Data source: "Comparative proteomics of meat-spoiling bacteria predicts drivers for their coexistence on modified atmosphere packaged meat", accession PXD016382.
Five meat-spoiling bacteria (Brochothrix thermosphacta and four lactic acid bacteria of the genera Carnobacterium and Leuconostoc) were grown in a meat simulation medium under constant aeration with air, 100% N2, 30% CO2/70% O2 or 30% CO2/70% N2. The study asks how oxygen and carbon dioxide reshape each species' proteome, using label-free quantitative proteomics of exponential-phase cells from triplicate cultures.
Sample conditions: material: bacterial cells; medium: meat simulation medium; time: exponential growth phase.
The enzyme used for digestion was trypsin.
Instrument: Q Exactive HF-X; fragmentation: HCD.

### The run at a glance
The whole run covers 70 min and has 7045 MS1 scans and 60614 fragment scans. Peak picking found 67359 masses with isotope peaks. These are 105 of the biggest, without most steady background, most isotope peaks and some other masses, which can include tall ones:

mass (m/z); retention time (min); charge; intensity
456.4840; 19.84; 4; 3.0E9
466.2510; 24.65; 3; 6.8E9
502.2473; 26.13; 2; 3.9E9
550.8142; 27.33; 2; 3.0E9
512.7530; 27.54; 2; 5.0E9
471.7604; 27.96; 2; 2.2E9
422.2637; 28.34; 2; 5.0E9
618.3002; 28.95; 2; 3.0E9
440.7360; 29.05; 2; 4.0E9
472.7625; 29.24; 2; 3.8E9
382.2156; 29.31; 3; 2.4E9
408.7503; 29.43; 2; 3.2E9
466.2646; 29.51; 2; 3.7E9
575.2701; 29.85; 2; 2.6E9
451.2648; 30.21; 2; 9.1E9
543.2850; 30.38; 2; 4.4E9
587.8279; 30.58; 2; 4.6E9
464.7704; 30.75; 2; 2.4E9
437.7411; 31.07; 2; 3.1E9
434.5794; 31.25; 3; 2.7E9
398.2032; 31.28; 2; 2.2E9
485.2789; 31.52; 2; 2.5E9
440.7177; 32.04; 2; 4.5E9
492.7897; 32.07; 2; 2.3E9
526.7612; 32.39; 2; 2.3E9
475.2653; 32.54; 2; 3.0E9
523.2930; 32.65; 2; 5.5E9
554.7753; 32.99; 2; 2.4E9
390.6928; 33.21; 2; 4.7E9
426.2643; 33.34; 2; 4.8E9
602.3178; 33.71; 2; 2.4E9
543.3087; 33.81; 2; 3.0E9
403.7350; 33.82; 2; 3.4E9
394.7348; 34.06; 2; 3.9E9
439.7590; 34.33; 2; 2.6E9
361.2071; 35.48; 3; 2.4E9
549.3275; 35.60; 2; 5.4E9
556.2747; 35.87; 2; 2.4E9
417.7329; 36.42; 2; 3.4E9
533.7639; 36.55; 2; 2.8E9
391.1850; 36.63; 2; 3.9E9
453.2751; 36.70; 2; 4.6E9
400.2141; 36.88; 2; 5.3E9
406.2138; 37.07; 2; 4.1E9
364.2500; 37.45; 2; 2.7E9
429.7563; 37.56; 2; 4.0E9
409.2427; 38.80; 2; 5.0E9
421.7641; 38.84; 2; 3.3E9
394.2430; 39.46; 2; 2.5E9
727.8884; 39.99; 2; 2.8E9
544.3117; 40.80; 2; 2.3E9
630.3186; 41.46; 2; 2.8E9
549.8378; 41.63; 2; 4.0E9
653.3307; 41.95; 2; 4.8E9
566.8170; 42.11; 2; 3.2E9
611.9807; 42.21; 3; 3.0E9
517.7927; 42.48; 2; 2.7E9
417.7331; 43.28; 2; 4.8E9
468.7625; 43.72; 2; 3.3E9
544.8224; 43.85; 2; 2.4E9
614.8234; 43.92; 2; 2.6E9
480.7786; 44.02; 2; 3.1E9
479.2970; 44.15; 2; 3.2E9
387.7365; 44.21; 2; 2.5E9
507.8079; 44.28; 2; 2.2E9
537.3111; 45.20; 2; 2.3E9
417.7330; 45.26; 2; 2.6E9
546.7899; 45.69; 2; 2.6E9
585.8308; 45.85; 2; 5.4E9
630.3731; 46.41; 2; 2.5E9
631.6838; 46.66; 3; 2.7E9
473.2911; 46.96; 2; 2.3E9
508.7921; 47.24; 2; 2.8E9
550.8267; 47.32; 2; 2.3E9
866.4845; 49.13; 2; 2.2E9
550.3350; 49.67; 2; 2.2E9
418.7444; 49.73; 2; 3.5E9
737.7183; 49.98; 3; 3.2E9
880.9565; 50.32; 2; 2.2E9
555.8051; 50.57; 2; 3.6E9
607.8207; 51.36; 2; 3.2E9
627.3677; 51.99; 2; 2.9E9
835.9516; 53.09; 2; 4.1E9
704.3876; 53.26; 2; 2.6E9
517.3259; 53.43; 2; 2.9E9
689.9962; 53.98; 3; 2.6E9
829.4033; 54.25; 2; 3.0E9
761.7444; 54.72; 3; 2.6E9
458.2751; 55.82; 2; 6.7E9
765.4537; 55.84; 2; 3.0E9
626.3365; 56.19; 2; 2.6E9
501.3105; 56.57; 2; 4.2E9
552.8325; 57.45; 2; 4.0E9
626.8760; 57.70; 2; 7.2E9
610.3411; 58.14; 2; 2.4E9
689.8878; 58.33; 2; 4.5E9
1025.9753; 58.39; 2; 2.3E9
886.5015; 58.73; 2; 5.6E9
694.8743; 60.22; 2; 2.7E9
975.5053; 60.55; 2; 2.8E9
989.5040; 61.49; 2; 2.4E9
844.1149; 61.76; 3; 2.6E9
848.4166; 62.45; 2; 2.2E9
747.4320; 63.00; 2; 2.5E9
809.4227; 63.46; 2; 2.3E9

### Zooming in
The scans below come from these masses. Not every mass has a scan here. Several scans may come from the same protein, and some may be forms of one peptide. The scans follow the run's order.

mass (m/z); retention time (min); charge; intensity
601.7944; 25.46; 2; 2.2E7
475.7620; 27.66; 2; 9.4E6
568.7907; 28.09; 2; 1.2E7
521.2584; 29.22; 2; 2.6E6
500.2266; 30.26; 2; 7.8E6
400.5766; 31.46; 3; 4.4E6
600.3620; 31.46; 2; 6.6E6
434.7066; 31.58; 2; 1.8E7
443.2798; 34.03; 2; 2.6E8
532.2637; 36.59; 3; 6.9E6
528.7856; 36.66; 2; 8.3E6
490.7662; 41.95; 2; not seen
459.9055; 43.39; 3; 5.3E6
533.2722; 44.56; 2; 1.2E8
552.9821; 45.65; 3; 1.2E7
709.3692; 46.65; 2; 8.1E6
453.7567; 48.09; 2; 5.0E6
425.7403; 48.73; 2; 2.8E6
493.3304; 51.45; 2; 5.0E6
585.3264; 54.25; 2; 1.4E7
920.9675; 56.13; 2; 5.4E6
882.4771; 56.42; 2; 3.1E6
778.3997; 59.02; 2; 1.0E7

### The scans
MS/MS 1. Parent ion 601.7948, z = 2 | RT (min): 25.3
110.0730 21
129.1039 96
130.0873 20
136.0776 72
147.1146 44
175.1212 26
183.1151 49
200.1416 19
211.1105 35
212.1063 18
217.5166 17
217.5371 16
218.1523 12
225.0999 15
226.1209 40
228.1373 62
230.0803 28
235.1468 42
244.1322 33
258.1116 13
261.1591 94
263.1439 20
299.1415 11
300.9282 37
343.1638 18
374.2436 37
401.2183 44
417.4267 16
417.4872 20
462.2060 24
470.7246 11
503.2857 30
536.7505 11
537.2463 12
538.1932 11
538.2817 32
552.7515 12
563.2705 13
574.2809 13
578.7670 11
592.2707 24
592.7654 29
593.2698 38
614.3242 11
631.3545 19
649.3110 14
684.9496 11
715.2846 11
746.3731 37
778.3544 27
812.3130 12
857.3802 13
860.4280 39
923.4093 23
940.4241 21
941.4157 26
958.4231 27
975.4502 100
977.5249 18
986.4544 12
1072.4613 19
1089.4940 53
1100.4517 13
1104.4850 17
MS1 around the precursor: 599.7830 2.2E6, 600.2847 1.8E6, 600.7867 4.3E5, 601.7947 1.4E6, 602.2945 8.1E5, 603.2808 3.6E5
Assignments:
129.1039: y1-H2O
130.0873: y1-NH3
147.1146: y1
200.1416: a2
211.1105: b2-NH3
228.1373: b2
230.0803: internal ND
244.1322: y2-NH3
258.1116: internal QE
261.1591: y2
343.1638: b3
374.2436: y3
503.2857: y4
614.3242: y5-NH3
631.3545: y5
746.3731: y6
812.3130: b7-NH3
860.4280: y7
958.4231: y8-NH3
975.4502: y8
1072.4613: y9-NH3
1089.4940: y9
Best hit: LNDNDQEINK
Match confidence: 99%
From: Restriction endonuclease (KII88_09175, A0AB35G210)

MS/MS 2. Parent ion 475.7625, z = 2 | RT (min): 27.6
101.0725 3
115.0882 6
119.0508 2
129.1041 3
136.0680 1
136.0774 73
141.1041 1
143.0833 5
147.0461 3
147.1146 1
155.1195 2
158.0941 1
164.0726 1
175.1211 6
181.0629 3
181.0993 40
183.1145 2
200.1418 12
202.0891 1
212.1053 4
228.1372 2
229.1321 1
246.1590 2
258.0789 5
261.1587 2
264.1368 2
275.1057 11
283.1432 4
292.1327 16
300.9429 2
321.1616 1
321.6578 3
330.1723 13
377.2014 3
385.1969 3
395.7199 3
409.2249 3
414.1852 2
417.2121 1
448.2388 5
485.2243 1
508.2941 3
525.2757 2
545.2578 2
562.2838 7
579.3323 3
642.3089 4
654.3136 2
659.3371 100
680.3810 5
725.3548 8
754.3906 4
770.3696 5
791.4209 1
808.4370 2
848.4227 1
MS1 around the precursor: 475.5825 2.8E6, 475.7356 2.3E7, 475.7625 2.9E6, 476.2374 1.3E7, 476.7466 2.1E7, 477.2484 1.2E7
Assignments:
101.0725: imm(Q)
115.0882: a2
136.0774: imm(Y)
143.0833: b2
158.0941: y1-NH3
175.1211: y1
321.1616: y2-NH3
395.7199: y7-H2O 2+
409.2249: y3
508.2941: y4
525.2757: b6-NH3
579.3323: y5
680.3810: y6
791.4209: y7-NH3
808.4370: y7
Best hit: AAQTAVAYR
Match confidence: 99%
From: ATP-dependent RecD2 DNA helicase (recD2, A0A9Q3XUQ9)
Likely interfering peptide: YQPNAMAR, charge 2, m/z 475.74; its peaks: y2 246.1590, b2 292.1327, y3 377.2014, y4 448.2388, y5 562.2838, y6 659.3371

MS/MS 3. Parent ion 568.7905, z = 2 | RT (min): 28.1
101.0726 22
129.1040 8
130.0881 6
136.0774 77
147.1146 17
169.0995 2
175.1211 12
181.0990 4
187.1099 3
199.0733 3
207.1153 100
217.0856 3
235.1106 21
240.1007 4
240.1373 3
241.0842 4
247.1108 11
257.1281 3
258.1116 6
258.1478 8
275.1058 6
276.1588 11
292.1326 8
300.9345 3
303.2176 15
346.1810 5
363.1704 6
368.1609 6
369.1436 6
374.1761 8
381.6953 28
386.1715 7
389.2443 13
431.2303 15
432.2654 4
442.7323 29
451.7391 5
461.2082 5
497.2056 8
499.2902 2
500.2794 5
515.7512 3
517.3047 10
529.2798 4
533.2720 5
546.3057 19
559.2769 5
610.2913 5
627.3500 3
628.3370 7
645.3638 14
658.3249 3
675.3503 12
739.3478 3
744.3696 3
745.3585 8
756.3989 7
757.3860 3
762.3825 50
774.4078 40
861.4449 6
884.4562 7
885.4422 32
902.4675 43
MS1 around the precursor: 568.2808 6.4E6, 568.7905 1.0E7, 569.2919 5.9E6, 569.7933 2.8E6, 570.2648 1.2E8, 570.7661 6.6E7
Assignments:
101.0726: imm(Q)
129.1040: y1-H2O
130.0881: y1-NH3
136.0774: imm(Y)
147.1146: y1
207.1153: a2
235.1106: b2
240.1007: internal QE-H2O
257.1281: internal QQ
258.1116: internal QE
258.1478: y2-H2O
276.1588: y2
292.1326: internal YQ
363.1704: b3
368.1609: internal QEQ-H2O
386.1715: internal QEQ
389.2443: y3
442.7323: y7-H2O 2+
451.7391: y7 2+
499.2902: y4-H2O
500.2794: y4-NH3
517.3047: y4
533.2720: y8 2+
627.3500: y5-H2O
628.3370: y5-NH3
645.3638: y5
756.3989: y6-H2O
757.3860: y6-NH3
774.4078: y6
884.4562: y7-H2O
885.4422: y7-NH3
902.4675: y7
Best hit: AYQEQQLEK
Match confidence: 99%
From: ATP-dependent RecD2 DNA helicase (recD2, A0A9Q3XUQ9)

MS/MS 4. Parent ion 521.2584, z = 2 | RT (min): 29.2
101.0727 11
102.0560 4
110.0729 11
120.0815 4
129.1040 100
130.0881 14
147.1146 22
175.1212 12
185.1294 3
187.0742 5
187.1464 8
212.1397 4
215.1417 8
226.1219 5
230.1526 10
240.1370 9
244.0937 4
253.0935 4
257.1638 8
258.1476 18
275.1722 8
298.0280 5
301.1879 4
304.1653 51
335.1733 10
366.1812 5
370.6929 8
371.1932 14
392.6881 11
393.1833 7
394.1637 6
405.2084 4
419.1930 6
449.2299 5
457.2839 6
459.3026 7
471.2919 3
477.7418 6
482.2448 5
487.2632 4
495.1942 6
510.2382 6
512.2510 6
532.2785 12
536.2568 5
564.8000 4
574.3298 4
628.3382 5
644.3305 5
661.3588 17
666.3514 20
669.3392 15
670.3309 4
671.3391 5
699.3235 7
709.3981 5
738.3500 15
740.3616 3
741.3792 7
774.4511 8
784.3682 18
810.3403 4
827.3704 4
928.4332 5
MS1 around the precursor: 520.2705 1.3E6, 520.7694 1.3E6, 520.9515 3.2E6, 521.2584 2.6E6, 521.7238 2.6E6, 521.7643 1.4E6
Assignments:
102.0560: imm(E)
110.0729: imm(H)
175.1212: y1
230.1526: a3
240.1370: b3-H2O
258.1476: b3
304.1653: y2
335.1733: y5 2+
366.1812: internal IDH
392.6881: y6 2+
419.1930: y3
449.2299: y7 2+
477.7418: y8 2+
482.2448: a5
510.2382: b5
512.2510: precursor-H2O 2+
532.2785: y4
669.3392: y5
738.3500: b7
784.3682: y6
Best hit: SGIDHLDER
Match confidence: 99%
From: ATP-dependent RecD2 DNA helicase (recD2, A0A9Q3XUQ9)

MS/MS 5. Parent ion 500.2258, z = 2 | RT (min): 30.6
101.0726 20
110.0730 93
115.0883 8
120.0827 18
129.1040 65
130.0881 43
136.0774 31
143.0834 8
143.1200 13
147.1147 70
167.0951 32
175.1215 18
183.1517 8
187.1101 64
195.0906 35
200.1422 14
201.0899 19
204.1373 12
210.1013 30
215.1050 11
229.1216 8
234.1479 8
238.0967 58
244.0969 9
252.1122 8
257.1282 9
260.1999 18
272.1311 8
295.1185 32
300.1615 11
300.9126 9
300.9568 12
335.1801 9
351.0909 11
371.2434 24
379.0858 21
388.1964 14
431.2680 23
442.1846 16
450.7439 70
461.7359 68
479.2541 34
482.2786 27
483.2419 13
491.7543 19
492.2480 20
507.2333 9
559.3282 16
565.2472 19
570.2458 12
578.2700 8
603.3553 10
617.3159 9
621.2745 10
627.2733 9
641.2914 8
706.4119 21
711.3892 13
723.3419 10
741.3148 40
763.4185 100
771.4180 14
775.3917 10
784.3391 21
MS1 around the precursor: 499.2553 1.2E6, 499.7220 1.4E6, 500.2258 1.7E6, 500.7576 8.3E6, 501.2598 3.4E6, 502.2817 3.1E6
Assignments:
129.1040: y1-H2O
130.0881: y1-NH3
136.0774: imm(Y)
147.1147: y1
187.1101: a2
204.1373: y2
215.1050: b2
335.1801: y3
507.2333: y5
621.2745: y6
784.3391: y7
Best hit: DVYNGDMGK isolated at M+1
Match confidence: 85%
From: ATP-dependent RecD2 DNA helicase (recD2, A0A9Q3XUQ9)

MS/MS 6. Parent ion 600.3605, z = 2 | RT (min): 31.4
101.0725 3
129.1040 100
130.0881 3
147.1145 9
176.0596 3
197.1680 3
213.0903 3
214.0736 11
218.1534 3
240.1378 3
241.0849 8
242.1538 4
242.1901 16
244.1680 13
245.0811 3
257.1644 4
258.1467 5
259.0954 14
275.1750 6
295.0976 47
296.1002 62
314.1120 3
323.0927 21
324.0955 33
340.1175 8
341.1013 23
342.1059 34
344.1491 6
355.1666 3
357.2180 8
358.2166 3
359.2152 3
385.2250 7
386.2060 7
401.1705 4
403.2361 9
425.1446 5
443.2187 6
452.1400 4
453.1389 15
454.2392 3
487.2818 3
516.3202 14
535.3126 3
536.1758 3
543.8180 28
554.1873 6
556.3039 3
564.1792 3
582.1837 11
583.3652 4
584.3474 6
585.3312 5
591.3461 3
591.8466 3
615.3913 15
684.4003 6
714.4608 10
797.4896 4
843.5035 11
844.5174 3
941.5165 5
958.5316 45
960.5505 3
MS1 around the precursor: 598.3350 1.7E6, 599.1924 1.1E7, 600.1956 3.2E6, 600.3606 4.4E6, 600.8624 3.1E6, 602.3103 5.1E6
Assignments:
101.0725: imm(Q)
129.1040: y1-H2O
130.0881: y1-NH3
147.1145: y1
242.1901: b2
257.1644: y2-H2O
258.1467: y2-NH3
275.1750: y2
344.1491: internal DEV
357.2180: b3
385.2250: y3-H2O
386.2060: y3-NH3
403.2361: y3
443.2187: internal DEVV
516.3202: y4
543.8180: y9 2+
585.3312: b5
591.8466: precursor-NH3 2+
615.3913: y5
684.4003: b6
714.4608: y6
797.4896: b7
843.5035: y7
958.5316: y8
Best hit: LKDEVVIQQK
Match confidence: 99%
From: ATP-dependent RecD2 DNA helicase (recD2, A0A9Q3XUQ9)

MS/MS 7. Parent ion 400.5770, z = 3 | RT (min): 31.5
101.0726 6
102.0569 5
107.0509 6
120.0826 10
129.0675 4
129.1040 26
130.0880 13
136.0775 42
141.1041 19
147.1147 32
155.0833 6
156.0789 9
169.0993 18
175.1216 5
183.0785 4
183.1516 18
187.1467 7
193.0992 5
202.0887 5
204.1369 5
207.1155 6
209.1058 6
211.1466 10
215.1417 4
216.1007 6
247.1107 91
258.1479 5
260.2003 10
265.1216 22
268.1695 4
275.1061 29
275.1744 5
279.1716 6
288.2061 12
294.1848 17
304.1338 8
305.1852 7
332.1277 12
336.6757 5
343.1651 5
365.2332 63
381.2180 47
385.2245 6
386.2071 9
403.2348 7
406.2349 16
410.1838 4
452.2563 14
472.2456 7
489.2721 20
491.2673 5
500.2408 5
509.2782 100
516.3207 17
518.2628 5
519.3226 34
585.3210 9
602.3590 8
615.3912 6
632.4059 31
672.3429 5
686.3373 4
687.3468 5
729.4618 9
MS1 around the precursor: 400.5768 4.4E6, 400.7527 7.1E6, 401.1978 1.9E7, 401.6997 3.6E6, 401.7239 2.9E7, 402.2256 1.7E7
Same neutral mass as scan 6, at another charge and at about the same time. Recurring here: that scan's y1, y2, y3, y4 and y5.
Assignments:
101.0726: imm(Q)
102.0569: imm(E)
129.1040: y1-H2O
130.0880: y1-NH3
147.1147: y1
258.1479: y2-NH3
275.1744: y2
385.2245: y3-H2O
386.2071: y3-NH3
403.2348: y3
516.3207: y4
615.3912: y5
Best hit: LKDEVVIQQK
Match confidence: 90%
From: ATP-dependent RecD2 DNA helicase (recD2, A0A9Q3XUQ9)
Likely interfering peptide: APIITTGK, charge 2, m/z 400.75; its peaks: b2 169.0993, y2 204.1369, y3 305.1852, y4 406.2349, y5 519.3226, y6 632.4059, y7 729.4618

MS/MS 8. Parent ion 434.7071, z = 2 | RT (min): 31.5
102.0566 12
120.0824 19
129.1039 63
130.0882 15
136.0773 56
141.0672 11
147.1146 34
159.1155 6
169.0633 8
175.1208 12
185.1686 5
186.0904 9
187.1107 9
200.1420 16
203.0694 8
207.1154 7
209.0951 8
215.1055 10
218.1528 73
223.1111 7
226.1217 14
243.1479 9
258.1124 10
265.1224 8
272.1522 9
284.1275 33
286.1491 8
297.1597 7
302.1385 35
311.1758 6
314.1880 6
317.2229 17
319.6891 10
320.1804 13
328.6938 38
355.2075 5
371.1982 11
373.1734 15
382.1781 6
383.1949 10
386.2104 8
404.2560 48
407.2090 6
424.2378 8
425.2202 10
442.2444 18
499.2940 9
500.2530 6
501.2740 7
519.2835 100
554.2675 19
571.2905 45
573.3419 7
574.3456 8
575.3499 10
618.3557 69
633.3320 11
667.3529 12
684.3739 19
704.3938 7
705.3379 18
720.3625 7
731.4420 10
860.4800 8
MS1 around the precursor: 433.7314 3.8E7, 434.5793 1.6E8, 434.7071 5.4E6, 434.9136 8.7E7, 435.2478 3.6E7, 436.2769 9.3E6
Assignments: -
Best hit: no confident match

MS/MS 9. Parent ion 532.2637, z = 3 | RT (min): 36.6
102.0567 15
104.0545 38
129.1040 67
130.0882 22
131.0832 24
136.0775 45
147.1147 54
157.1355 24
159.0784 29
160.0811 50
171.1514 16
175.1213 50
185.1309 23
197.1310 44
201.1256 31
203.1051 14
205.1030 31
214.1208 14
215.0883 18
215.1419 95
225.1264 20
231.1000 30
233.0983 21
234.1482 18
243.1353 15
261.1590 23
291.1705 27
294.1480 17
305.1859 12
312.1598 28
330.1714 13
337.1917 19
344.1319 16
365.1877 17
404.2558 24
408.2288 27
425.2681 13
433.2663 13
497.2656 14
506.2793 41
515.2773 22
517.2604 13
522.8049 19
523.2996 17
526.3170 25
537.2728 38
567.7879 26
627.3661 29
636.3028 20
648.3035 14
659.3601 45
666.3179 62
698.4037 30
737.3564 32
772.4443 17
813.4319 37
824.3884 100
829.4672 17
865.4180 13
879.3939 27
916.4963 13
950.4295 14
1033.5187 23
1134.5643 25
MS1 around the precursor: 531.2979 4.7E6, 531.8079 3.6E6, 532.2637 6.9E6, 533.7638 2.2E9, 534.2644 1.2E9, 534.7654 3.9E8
Assignments:
102.0567: imm(E)
104.0545: imm(M)
136.0775: imm(Y)
175.1213: y1
205.1030: a2
215.0883: b2-H2O
233.0983: b2
312.1598: internal TEV-H2O
330.1714: internal TEV
344.1319: b3-H2O
425.2681: y3
517.2604: y9 2+
526.3170: y4
567.7879: y10 2+
627.3661: y5
698.4037: y6
813.4319: y7
1033.5187: y9
1134.5643: y10
Best hit: MTEVTGYDATTIHR
Match confidence: 99%
From: ATP-dependent RecD2 DNA helicase (recD2, A0A9Q3XUQ9)

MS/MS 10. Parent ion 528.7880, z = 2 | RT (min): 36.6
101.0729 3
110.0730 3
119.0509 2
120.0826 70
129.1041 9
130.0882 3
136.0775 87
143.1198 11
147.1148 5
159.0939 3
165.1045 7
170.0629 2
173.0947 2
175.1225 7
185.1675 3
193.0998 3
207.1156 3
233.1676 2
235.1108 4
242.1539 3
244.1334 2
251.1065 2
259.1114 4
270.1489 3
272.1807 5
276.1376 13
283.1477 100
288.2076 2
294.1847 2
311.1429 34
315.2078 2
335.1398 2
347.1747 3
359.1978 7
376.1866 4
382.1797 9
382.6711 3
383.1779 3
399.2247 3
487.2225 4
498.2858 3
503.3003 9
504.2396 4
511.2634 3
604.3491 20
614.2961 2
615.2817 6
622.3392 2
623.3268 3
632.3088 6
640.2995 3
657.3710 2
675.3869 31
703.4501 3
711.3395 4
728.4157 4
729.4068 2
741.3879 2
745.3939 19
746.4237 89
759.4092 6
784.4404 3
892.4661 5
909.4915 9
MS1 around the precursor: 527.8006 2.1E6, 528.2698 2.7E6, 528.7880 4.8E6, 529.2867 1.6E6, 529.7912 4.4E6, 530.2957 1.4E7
Assignments:
101.0729: imm(Q)
120.0826: imm(F)
136.0775: imm(Y)
173.0947: internal AT
175.1225: y1
207.1156: internal YA-CO
235.1108: internal YA
242.1539: internal QI
244.1334: internal AAT
283.1477: a2
288.2076: y2
311.1429: b2
382.1797: b3
503.3003: y4
604.3491: y5
657.3710: y6-H2O
675.3869: y6
728.4157: y7-H2O
746.4237: y7
892.4661: y8-NH3
909.4915: y8
Best hit: FYAATSQIR
Match confidence: 90%
From: Restriction endonuclease (KII88_09175, A0AB35G210)

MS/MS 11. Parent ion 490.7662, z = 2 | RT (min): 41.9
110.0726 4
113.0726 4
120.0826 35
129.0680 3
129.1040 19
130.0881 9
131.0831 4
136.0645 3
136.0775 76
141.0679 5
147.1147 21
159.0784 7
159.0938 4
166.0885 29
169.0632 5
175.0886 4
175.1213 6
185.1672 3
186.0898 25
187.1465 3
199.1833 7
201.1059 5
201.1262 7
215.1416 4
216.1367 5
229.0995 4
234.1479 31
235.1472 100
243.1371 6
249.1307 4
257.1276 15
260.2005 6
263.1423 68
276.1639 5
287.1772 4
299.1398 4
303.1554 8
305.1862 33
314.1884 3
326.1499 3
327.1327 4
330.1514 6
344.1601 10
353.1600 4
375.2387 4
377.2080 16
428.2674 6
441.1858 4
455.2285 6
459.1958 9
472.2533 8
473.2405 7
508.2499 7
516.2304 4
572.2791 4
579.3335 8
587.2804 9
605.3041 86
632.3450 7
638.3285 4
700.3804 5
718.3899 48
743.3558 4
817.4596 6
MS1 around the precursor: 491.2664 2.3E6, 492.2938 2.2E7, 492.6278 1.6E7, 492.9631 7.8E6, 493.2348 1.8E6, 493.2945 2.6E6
Assignments:
129.1040: y1-H2O
130.0881: y1-NH3
136.0775: imm(Y)
147.1147: y1
235.1472: a2
263.1423: b2
303.1554: y5 2+
330.1514: internal PMT
377.2080: y3
459.1958: internal PMTE
508.2499: y4
605.3041: y5
700.3804: y6-H2O
718.3899: y6
817.4596: y7
Best hit: YVIPMTEK
Match confidence: 99%
From: Restriction endonuclease (KII88_09175, A0AB35G210)

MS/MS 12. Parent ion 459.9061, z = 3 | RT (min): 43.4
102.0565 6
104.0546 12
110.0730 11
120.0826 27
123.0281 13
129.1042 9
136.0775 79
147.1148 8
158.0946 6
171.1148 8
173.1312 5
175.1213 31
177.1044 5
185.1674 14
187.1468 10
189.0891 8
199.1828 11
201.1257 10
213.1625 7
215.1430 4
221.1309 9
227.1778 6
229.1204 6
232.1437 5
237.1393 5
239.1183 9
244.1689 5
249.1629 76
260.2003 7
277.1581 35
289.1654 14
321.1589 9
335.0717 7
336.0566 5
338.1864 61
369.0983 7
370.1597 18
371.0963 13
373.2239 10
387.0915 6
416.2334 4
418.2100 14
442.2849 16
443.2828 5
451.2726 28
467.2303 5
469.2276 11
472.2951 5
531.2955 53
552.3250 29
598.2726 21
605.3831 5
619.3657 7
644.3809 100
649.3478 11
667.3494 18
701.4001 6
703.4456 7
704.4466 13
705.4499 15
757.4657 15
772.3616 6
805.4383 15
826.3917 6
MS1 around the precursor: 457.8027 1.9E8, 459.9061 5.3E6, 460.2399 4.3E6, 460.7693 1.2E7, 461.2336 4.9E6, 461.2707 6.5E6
Assignments:
102.0565: imm(E)
104.0546: imm(M)
110.0730: imm(H)
136.0775: imm(Y)
158.0946: y1-NH3
175.1213: y1
321.1589: y2-NH3
338.1864: y2
370.1597: b3
451.2726: y3
467.2303: internal THVE
469.2276: b4
552.3250: y4
598.2726: b5
667.3494: y5
826.3917: b7
Best hit: MTHVELDTIYR
Match confidence: 99%
From: a variant or close relative of ATP-dependent RecD2 DNA helicase (recD2, A0A9Q3XUQ9)

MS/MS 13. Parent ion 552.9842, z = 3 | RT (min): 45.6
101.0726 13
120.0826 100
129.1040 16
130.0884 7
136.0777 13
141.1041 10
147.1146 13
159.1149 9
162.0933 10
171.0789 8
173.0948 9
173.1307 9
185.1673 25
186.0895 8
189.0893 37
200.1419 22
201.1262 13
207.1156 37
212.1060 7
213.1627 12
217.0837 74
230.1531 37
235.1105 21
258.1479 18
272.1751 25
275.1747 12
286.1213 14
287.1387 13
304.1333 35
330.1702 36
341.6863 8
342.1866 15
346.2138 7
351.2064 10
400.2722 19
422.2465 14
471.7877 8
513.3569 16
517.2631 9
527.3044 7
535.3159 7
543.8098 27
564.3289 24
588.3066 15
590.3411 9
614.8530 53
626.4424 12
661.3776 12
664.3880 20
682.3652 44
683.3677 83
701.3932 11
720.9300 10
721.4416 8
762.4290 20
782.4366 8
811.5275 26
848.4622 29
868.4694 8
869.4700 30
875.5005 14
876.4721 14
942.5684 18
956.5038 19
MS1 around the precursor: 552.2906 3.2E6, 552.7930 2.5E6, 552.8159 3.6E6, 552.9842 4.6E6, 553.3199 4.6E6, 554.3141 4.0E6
Assignments:
101.0726: imm(Q)
189.0893: a2
217.0837: b2
258.1479: internal VTG
272.1751: y2
287.1387: internal TGQ
330.1702: b3
400.2722: y3
471.7877: y8 2+
513.3569: y4
527.3044: y9-NH3 2+
564.3289: y10 2+
614.8530: y11 2+
626.4424: y5
664.3880: y12 2+
720.9300: y13 2+
811.5275: y7
942.5684: y8
Best hit: SELVTGQMGQIIKPR
Match confidence: 99%
From: Restriction endonuclease (KII88_09175, A0AB35G210)
Likely interfering peptide: FSSVPYAGFK, charge 2, m/z 551.79; its peaks: y1 147.1146, b2 235.1105, y3 351.2064, y4 422.2465, y6 682.3652, y8 868.4694

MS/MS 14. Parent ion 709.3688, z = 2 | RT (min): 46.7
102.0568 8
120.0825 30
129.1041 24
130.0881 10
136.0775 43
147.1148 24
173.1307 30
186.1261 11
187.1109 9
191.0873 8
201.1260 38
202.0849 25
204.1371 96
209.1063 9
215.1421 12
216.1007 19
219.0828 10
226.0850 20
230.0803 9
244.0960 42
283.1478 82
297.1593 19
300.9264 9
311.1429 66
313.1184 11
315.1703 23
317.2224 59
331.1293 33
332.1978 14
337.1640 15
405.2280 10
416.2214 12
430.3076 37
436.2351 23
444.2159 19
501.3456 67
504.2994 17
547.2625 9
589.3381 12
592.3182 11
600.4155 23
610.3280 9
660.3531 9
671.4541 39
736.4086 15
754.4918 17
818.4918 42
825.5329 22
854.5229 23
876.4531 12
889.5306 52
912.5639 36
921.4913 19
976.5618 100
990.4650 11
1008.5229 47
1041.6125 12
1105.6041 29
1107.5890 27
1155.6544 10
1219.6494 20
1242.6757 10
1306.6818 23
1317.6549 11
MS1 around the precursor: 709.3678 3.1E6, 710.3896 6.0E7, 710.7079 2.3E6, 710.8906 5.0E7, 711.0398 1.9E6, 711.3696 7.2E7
Assignments:
120.0825: imm(F)
129.1041: y1-H2O
130.0881: y1-NH3
136.0775: imm(Y)
147.1148: y1
283.1478: a2
311.1429: b2
315.1703: y3-NH3
332.1978: y3
589.3381: y6
736.4086: y7
921.4913: y9
1008.5229: y10
1107.5890: y11
Best hit: YFVSGQFSGIGQK
Match confidence: 90%
Close rivals: YFVSGQFSGIQGK (prob. 5%)
The peaks leave doubt about the order of one residue pair.
From: ATP-dependent RecD2 DNA helicase (recD2, A0A9Q3XUQ9)

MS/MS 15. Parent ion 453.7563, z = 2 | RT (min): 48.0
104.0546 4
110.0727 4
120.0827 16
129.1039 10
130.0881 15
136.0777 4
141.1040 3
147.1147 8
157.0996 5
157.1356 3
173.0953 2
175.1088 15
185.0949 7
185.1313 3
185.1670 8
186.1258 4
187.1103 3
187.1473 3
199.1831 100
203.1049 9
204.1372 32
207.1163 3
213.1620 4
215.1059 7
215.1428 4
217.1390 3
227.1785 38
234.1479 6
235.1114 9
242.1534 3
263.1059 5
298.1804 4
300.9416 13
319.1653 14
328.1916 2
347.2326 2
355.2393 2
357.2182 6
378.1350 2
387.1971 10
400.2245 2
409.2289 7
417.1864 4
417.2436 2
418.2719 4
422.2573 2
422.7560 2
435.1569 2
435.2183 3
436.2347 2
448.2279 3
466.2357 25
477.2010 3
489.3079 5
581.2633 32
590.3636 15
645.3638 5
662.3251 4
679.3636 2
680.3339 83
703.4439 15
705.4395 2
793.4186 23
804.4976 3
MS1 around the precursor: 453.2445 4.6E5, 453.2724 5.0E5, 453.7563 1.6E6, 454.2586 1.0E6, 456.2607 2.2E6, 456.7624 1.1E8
Assignments:
120.0827: imm(F)
129.1039: y1-H2O
130.0881: y1-NH3
147.1147: y1
185.1670: internal LV-CO
186.1258: y2-H2O
187.1103: y2-NH3
199.1831: a2
204.1372: y2
213.1620: internal LV
215.1059: internal VD
227.1785: b2
235.1114: internal DF-CO
263.1059: internal DF
319.1653: y3
328.1916: internal LVD
378.1350: internal DFD
435.1569: internal DFDG
448.2279: y4-H2O
466.2357: y4
477.2010: internal VDFD
581.2633: y5
662.3251: y6-H2O
680.3339: y6
793.4186: y7
Best hit: LLVDFDGK
Match confidence: 99%
From: ATP-dependent RecD2 DNA helicase (recD2, A0A9Q3XUQ9)

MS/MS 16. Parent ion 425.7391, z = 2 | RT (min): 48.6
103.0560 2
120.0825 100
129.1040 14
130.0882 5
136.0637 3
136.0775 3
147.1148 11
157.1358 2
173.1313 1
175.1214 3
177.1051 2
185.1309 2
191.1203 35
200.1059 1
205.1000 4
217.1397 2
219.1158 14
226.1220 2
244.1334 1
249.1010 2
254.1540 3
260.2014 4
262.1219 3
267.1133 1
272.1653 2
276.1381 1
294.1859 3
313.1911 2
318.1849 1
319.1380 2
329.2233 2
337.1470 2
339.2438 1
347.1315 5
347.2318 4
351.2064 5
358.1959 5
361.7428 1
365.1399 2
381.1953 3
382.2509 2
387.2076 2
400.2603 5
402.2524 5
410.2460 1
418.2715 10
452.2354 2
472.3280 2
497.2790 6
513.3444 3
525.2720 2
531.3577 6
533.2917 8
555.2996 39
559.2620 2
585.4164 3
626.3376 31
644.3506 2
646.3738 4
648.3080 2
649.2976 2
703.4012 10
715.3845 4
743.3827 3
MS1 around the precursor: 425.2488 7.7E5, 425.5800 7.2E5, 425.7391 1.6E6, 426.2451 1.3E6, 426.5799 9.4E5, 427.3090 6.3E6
Assignments:
120.0825: imm(F)
175.1214: y1
177.1051: a2
205.1000: b2
318.1849: b3
402.2524: y3
533.2917: y4
646.3738: y5
703.4012: y6
Best hit: FGLMLNR
Match confidence: 95%
From: ATP-dependent RecD2 DNA helicase (recD2, A0A9Q3XUQ9)

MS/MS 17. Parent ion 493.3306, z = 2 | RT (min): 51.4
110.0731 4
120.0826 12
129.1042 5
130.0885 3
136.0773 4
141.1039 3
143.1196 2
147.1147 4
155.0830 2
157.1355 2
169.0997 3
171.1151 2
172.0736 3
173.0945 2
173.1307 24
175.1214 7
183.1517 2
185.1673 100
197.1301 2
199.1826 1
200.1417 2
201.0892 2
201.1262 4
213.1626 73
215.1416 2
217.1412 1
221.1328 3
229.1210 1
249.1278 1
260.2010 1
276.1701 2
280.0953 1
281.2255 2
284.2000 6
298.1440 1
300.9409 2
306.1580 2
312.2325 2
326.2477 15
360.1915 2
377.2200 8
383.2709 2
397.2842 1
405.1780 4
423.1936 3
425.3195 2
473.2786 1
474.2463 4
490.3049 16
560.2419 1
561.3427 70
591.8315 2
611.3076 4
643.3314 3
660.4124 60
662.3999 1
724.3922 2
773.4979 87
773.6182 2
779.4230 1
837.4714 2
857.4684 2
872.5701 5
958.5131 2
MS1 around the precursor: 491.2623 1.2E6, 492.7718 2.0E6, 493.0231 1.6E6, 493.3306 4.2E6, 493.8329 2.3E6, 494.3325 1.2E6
Assignments:
143.1196: internal VA-CO
171.1151: internal VA
175.1214: y1
185.1673: a2
197.1301: internal LT-H2O
213.1626: b2
215.1416: internal LT
276.1701: y2
284.2000: internal IVA
312.2325: internal VIV
326.2477: b3
360.1915: y3-NH3
377.2200: y3
383.2709: internal VIVA
397.2842: internal IVAL
425.3195: b4
473.2786: y4-NH3
490.3049: y4
561.3427: y5
660.4124: y6
773.4979: y7
872.5701: y8
Best hit: LVIVALTTR
Match confidence: 99%
From: ATP-dependent RecD2 DNA helicase (recD2, A0A9Q3XUQ9)

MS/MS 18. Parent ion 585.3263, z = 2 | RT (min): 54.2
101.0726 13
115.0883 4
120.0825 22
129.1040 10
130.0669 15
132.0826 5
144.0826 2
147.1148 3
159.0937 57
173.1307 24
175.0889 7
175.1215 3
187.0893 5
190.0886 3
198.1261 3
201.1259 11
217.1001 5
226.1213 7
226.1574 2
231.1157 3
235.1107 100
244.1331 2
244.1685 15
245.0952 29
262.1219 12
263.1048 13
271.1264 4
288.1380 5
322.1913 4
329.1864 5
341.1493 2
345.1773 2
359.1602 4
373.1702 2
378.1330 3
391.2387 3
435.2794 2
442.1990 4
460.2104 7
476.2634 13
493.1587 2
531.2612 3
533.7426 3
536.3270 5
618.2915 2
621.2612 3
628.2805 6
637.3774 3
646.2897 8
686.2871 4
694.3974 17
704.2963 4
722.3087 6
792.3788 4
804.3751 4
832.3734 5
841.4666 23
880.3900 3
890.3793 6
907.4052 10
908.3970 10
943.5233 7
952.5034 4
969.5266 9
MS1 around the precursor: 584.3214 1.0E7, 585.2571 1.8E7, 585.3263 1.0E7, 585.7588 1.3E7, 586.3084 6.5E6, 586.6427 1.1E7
Assignments:
101.0726: imm(Q)
120.0825: imm(F)
173.1307: a2
175.1215: y1
201.1259: b2
322.1913: y2
329.1864: b3
435.2794: y3
476.2634: y8-H2O 2+
536.3270: y4
637.3774: y5
694.3974: y6
841.4666: y7
952.5034: y8-NH3
969.5266: y8
Best hit: SLQFGTTIFR
Match confidence: 99%
From: ATP-dependent RecD2 DNA helicase (recD2, A0A9Q3XUQ9)
Likely interfering peptide: DFDDKTWWG, charge 2, m/z 585.26; its peaks: y2 262.1219, b2 263.1048, b3 378.1330, b5 621.2612, b6 722.3087, y6 792.3788, y7 907.4052, b7 908.3970

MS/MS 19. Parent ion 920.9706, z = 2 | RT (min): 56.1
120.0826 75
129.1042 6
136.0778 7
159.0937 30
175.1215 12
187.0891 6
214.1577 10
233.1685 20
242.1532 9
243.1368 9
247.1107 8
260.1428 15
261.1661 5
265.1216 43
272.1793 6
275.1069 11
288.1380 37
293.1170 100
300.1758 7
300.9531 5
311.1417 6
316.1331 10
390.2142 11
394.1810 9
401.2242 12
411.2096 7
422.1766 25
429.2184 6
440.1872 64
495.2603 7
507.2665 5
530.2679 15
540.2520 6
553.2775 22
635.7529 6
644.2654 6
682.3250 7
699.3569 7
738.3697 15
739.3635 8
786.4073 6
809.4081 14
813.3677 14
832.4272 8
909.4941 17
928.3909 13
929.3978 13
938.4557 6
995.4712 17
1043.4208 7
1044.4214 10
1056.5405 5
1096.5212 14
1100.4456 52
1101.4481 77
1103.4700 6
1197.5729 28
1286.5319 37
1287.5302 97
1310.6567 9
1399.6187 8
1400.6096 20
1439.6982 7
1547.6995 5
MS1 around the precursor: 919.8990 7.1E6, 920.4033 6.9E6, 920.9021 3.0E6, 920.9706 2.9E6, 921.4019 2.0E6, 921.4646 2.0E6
Assignments:
136.0778: imm(Y)
159.0937: imm(W)
175.1215: y1
260.1428: a2
288.1380: b2
401.2242: b3
411.2096: internal WLE-H2O
429.2184: internal WLE
530.2679: b4
540.2520: y10-NH3 2+
738.3697: y6
809.4081: y7
938.4557: y8
995.4712: y9
1096.5212: y10
1197.5729: y11
1310.6567: y12
1439.6982: y13
Best hit: TWLEITTGEAPYMATR isolated at M+1
Match confidence: 99%
From: Restriction endonuclease (KII88_09175, A0AB35G210)

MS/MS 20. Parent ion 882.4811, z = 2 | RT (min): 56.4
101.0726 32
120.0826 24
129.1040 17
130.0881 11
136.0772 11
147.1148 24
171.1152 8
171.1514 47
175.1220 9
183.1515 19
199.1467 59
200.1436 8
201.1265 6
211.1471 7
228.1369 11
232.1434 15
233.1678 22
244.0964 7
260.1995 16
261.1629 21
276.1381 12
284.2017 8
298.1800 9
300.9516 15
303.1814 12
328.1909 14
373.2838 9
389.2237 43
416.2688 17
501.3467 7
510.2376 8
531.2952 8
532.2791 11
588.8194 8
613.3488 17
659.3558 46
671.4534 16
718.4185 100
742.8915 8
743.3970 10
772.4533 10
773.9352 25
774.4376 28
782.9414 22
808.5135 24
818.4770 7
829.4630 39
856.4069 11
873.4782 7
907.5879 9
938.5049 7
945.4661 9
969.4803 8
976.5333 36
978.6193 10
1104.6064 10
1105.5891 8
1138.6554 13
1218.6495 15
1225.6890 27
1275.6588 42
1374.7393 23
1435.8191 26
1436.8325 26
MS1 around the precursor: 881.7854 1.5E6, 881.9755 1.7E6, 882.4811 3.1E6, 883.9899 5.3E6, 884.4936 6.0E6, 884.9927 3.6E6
Assignments:
101.0726: imm(Q)
120.0826: imm(F)
175.1220: y1
228.1369: internal GIG
232.1434: y2
233.1678: a2
244.0964: internal GAD
261.1629: b2
303.1814: y3
389.2237: b3
416.2688: y4
531.2952: y5
659.3558: b6
742.8915: y15-H2O 2+
743.3970: y15-H2O 2+ isotope
829.4630: y9
976.5333: y10
1104.6064: b10
1275.6588: y13
1374.7393: y14
Best hit: LFQVGNQFGIGADIAGR isolated at M+1
Match confidence: 99%
From: ATP-dependent RecD2 DNA helicase (recD2, A0A9Q3XUQ9)

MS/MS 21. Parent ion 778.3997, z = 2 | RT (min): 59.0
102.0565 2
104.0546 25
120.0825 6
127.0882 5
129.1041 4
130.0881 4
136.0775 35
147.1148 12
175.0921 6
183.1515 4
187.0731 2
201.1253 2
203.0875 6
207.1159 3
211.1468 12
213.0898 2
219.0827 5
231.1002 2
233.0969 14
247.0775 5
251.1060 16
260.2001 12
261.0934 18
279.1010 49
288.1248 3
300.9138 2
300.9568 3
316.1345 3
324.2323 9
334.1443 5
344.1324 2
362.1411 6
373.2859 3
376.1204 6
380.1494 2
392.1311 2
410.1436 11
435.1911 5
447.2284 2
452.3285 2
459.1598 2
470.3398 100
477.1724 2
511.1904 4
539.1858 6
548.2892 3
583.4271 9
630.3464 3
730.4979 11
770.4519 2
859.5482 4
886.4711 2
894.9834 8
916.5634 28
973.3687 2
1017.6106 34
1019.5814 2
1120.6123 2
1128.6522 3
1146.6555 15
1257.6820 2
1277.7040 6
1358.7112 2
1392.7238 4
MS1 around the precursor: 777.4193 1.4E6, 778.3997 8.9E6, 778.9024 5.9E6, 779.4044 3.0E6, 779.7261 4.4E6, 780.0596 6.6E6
Assignments:
102.0565: imm(E)
104.0546: imm(M)
120.0825: imm(F)
129.1041: y1-H2O
130.0881: y1-NH3
136.0775: imm(Y)
147.1148: y1
183.1515: internal IP-CO
187.0731: internal GE
211.1468: internal IP
213.0898: internal ET-H2O
219.0827: internal DM-CO
231.1002: internal ET
247.0775: internal DM
251.1060: a2
260.2001: y2
261.0934: b2-H2O
279.1010: b2
288.1248: internal ETG
316.1345: internal GEF-H2O
324.2323: internal IPL
334.1443: internal GEF
344.1324: internal MET-H2O
362.1411: internal MET
373.2859: y3
376.1204: internal DME
392.1311: b3-H2O
410.1436: b3
435.1911: internal TGEF
447.2284: internal GEFI
452.3285: y4-H2O
470.3398: y4
477.1724: internal DMET
511.1904: a4
539.1858: b4
583.4271: y5
630.3464: y11-H2O 2+
730.4979: y6
859.5482: y7
916.5634: y8
973.3687: b8
1017.6106: y9
1128.6522: y10-H2O
1146.6555: y10
1277.7040: y11
1392.7238: y12
Best hit: YDMETGEFIPLIK
Match confidence: 99%
From: Restriction endonuclease (KII88_09175, A0AB35G210)

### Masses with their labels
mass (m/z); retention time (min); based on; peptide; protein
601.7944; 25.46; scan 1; LNDNDQEINK; Restriction endonuclease (A0AB35G210)
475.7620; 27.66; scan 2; AAQTAVAYR; recD2
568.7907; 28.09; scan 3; AYQEQQLEK; recD2
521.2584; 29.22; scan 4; SGIDHLDER; recD2
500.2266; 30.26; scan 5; DVYNGDMGK isolated at M+1; recD2
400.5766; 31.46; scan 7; LKDEVVIQQK; recD2
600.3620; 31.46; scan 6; LKDEVVIQQK; recD2
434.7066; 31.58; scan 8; unknown; -
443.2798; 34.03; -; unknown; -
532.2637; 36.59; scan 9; MTEVTGYDATTIHR; recD2
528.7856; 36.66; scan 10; FYAATSQIR; Restriction endonuclease (A0AB35G210)
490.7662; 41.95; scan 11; YVIPMTEK; Restriction endonuclease (A0AB35G210)
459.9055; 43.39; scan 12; MTHVELDTIYR; a variant or close relative of recD2
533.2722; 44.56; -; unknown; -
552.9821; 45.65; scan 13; SELVTGQMGQIIKPR; Restriction endonuclease (A0AB35G210)
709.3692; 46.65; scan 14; YFVSGQFSGIGQK; recD2
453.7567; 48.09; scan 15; LLVDFDGK; recD2
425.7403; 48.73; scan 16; FGLMLNR; recD2
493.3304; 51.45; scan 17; LVIVALTTR; recD2
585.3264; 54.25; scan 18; SLQFGTTIFR; recD2
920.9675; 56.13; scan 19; TWLEITTGEAPYMATR isolated at M+1; Restriction endonuclease (A0AB35G210)
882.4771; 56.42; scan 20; LFQVGNQFGIGADIAGR isolated at M+1; recD2
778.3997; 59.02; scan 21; YDMETGEFIPLIK; Restriction endonuclease (A0AB35G210)

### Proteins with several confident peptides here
- Scans 1, 10, 11, 13, 19 and 21: 6 peptides of Restriction endonuclease (KII88_09175, A0AB35G210). These scans cover residues 3-12, 63-86, 134-162 and 252-259 of its 306 residues.
- Scans 2, 3, 4, 5, 6, 7, 9, 12, 14, 15, 16, 17, 18 and 20: 13 peptides of ATP-dependent RecD2 DNA helicase (recD2, A0A9Q3XUQ9) or of its close relatives.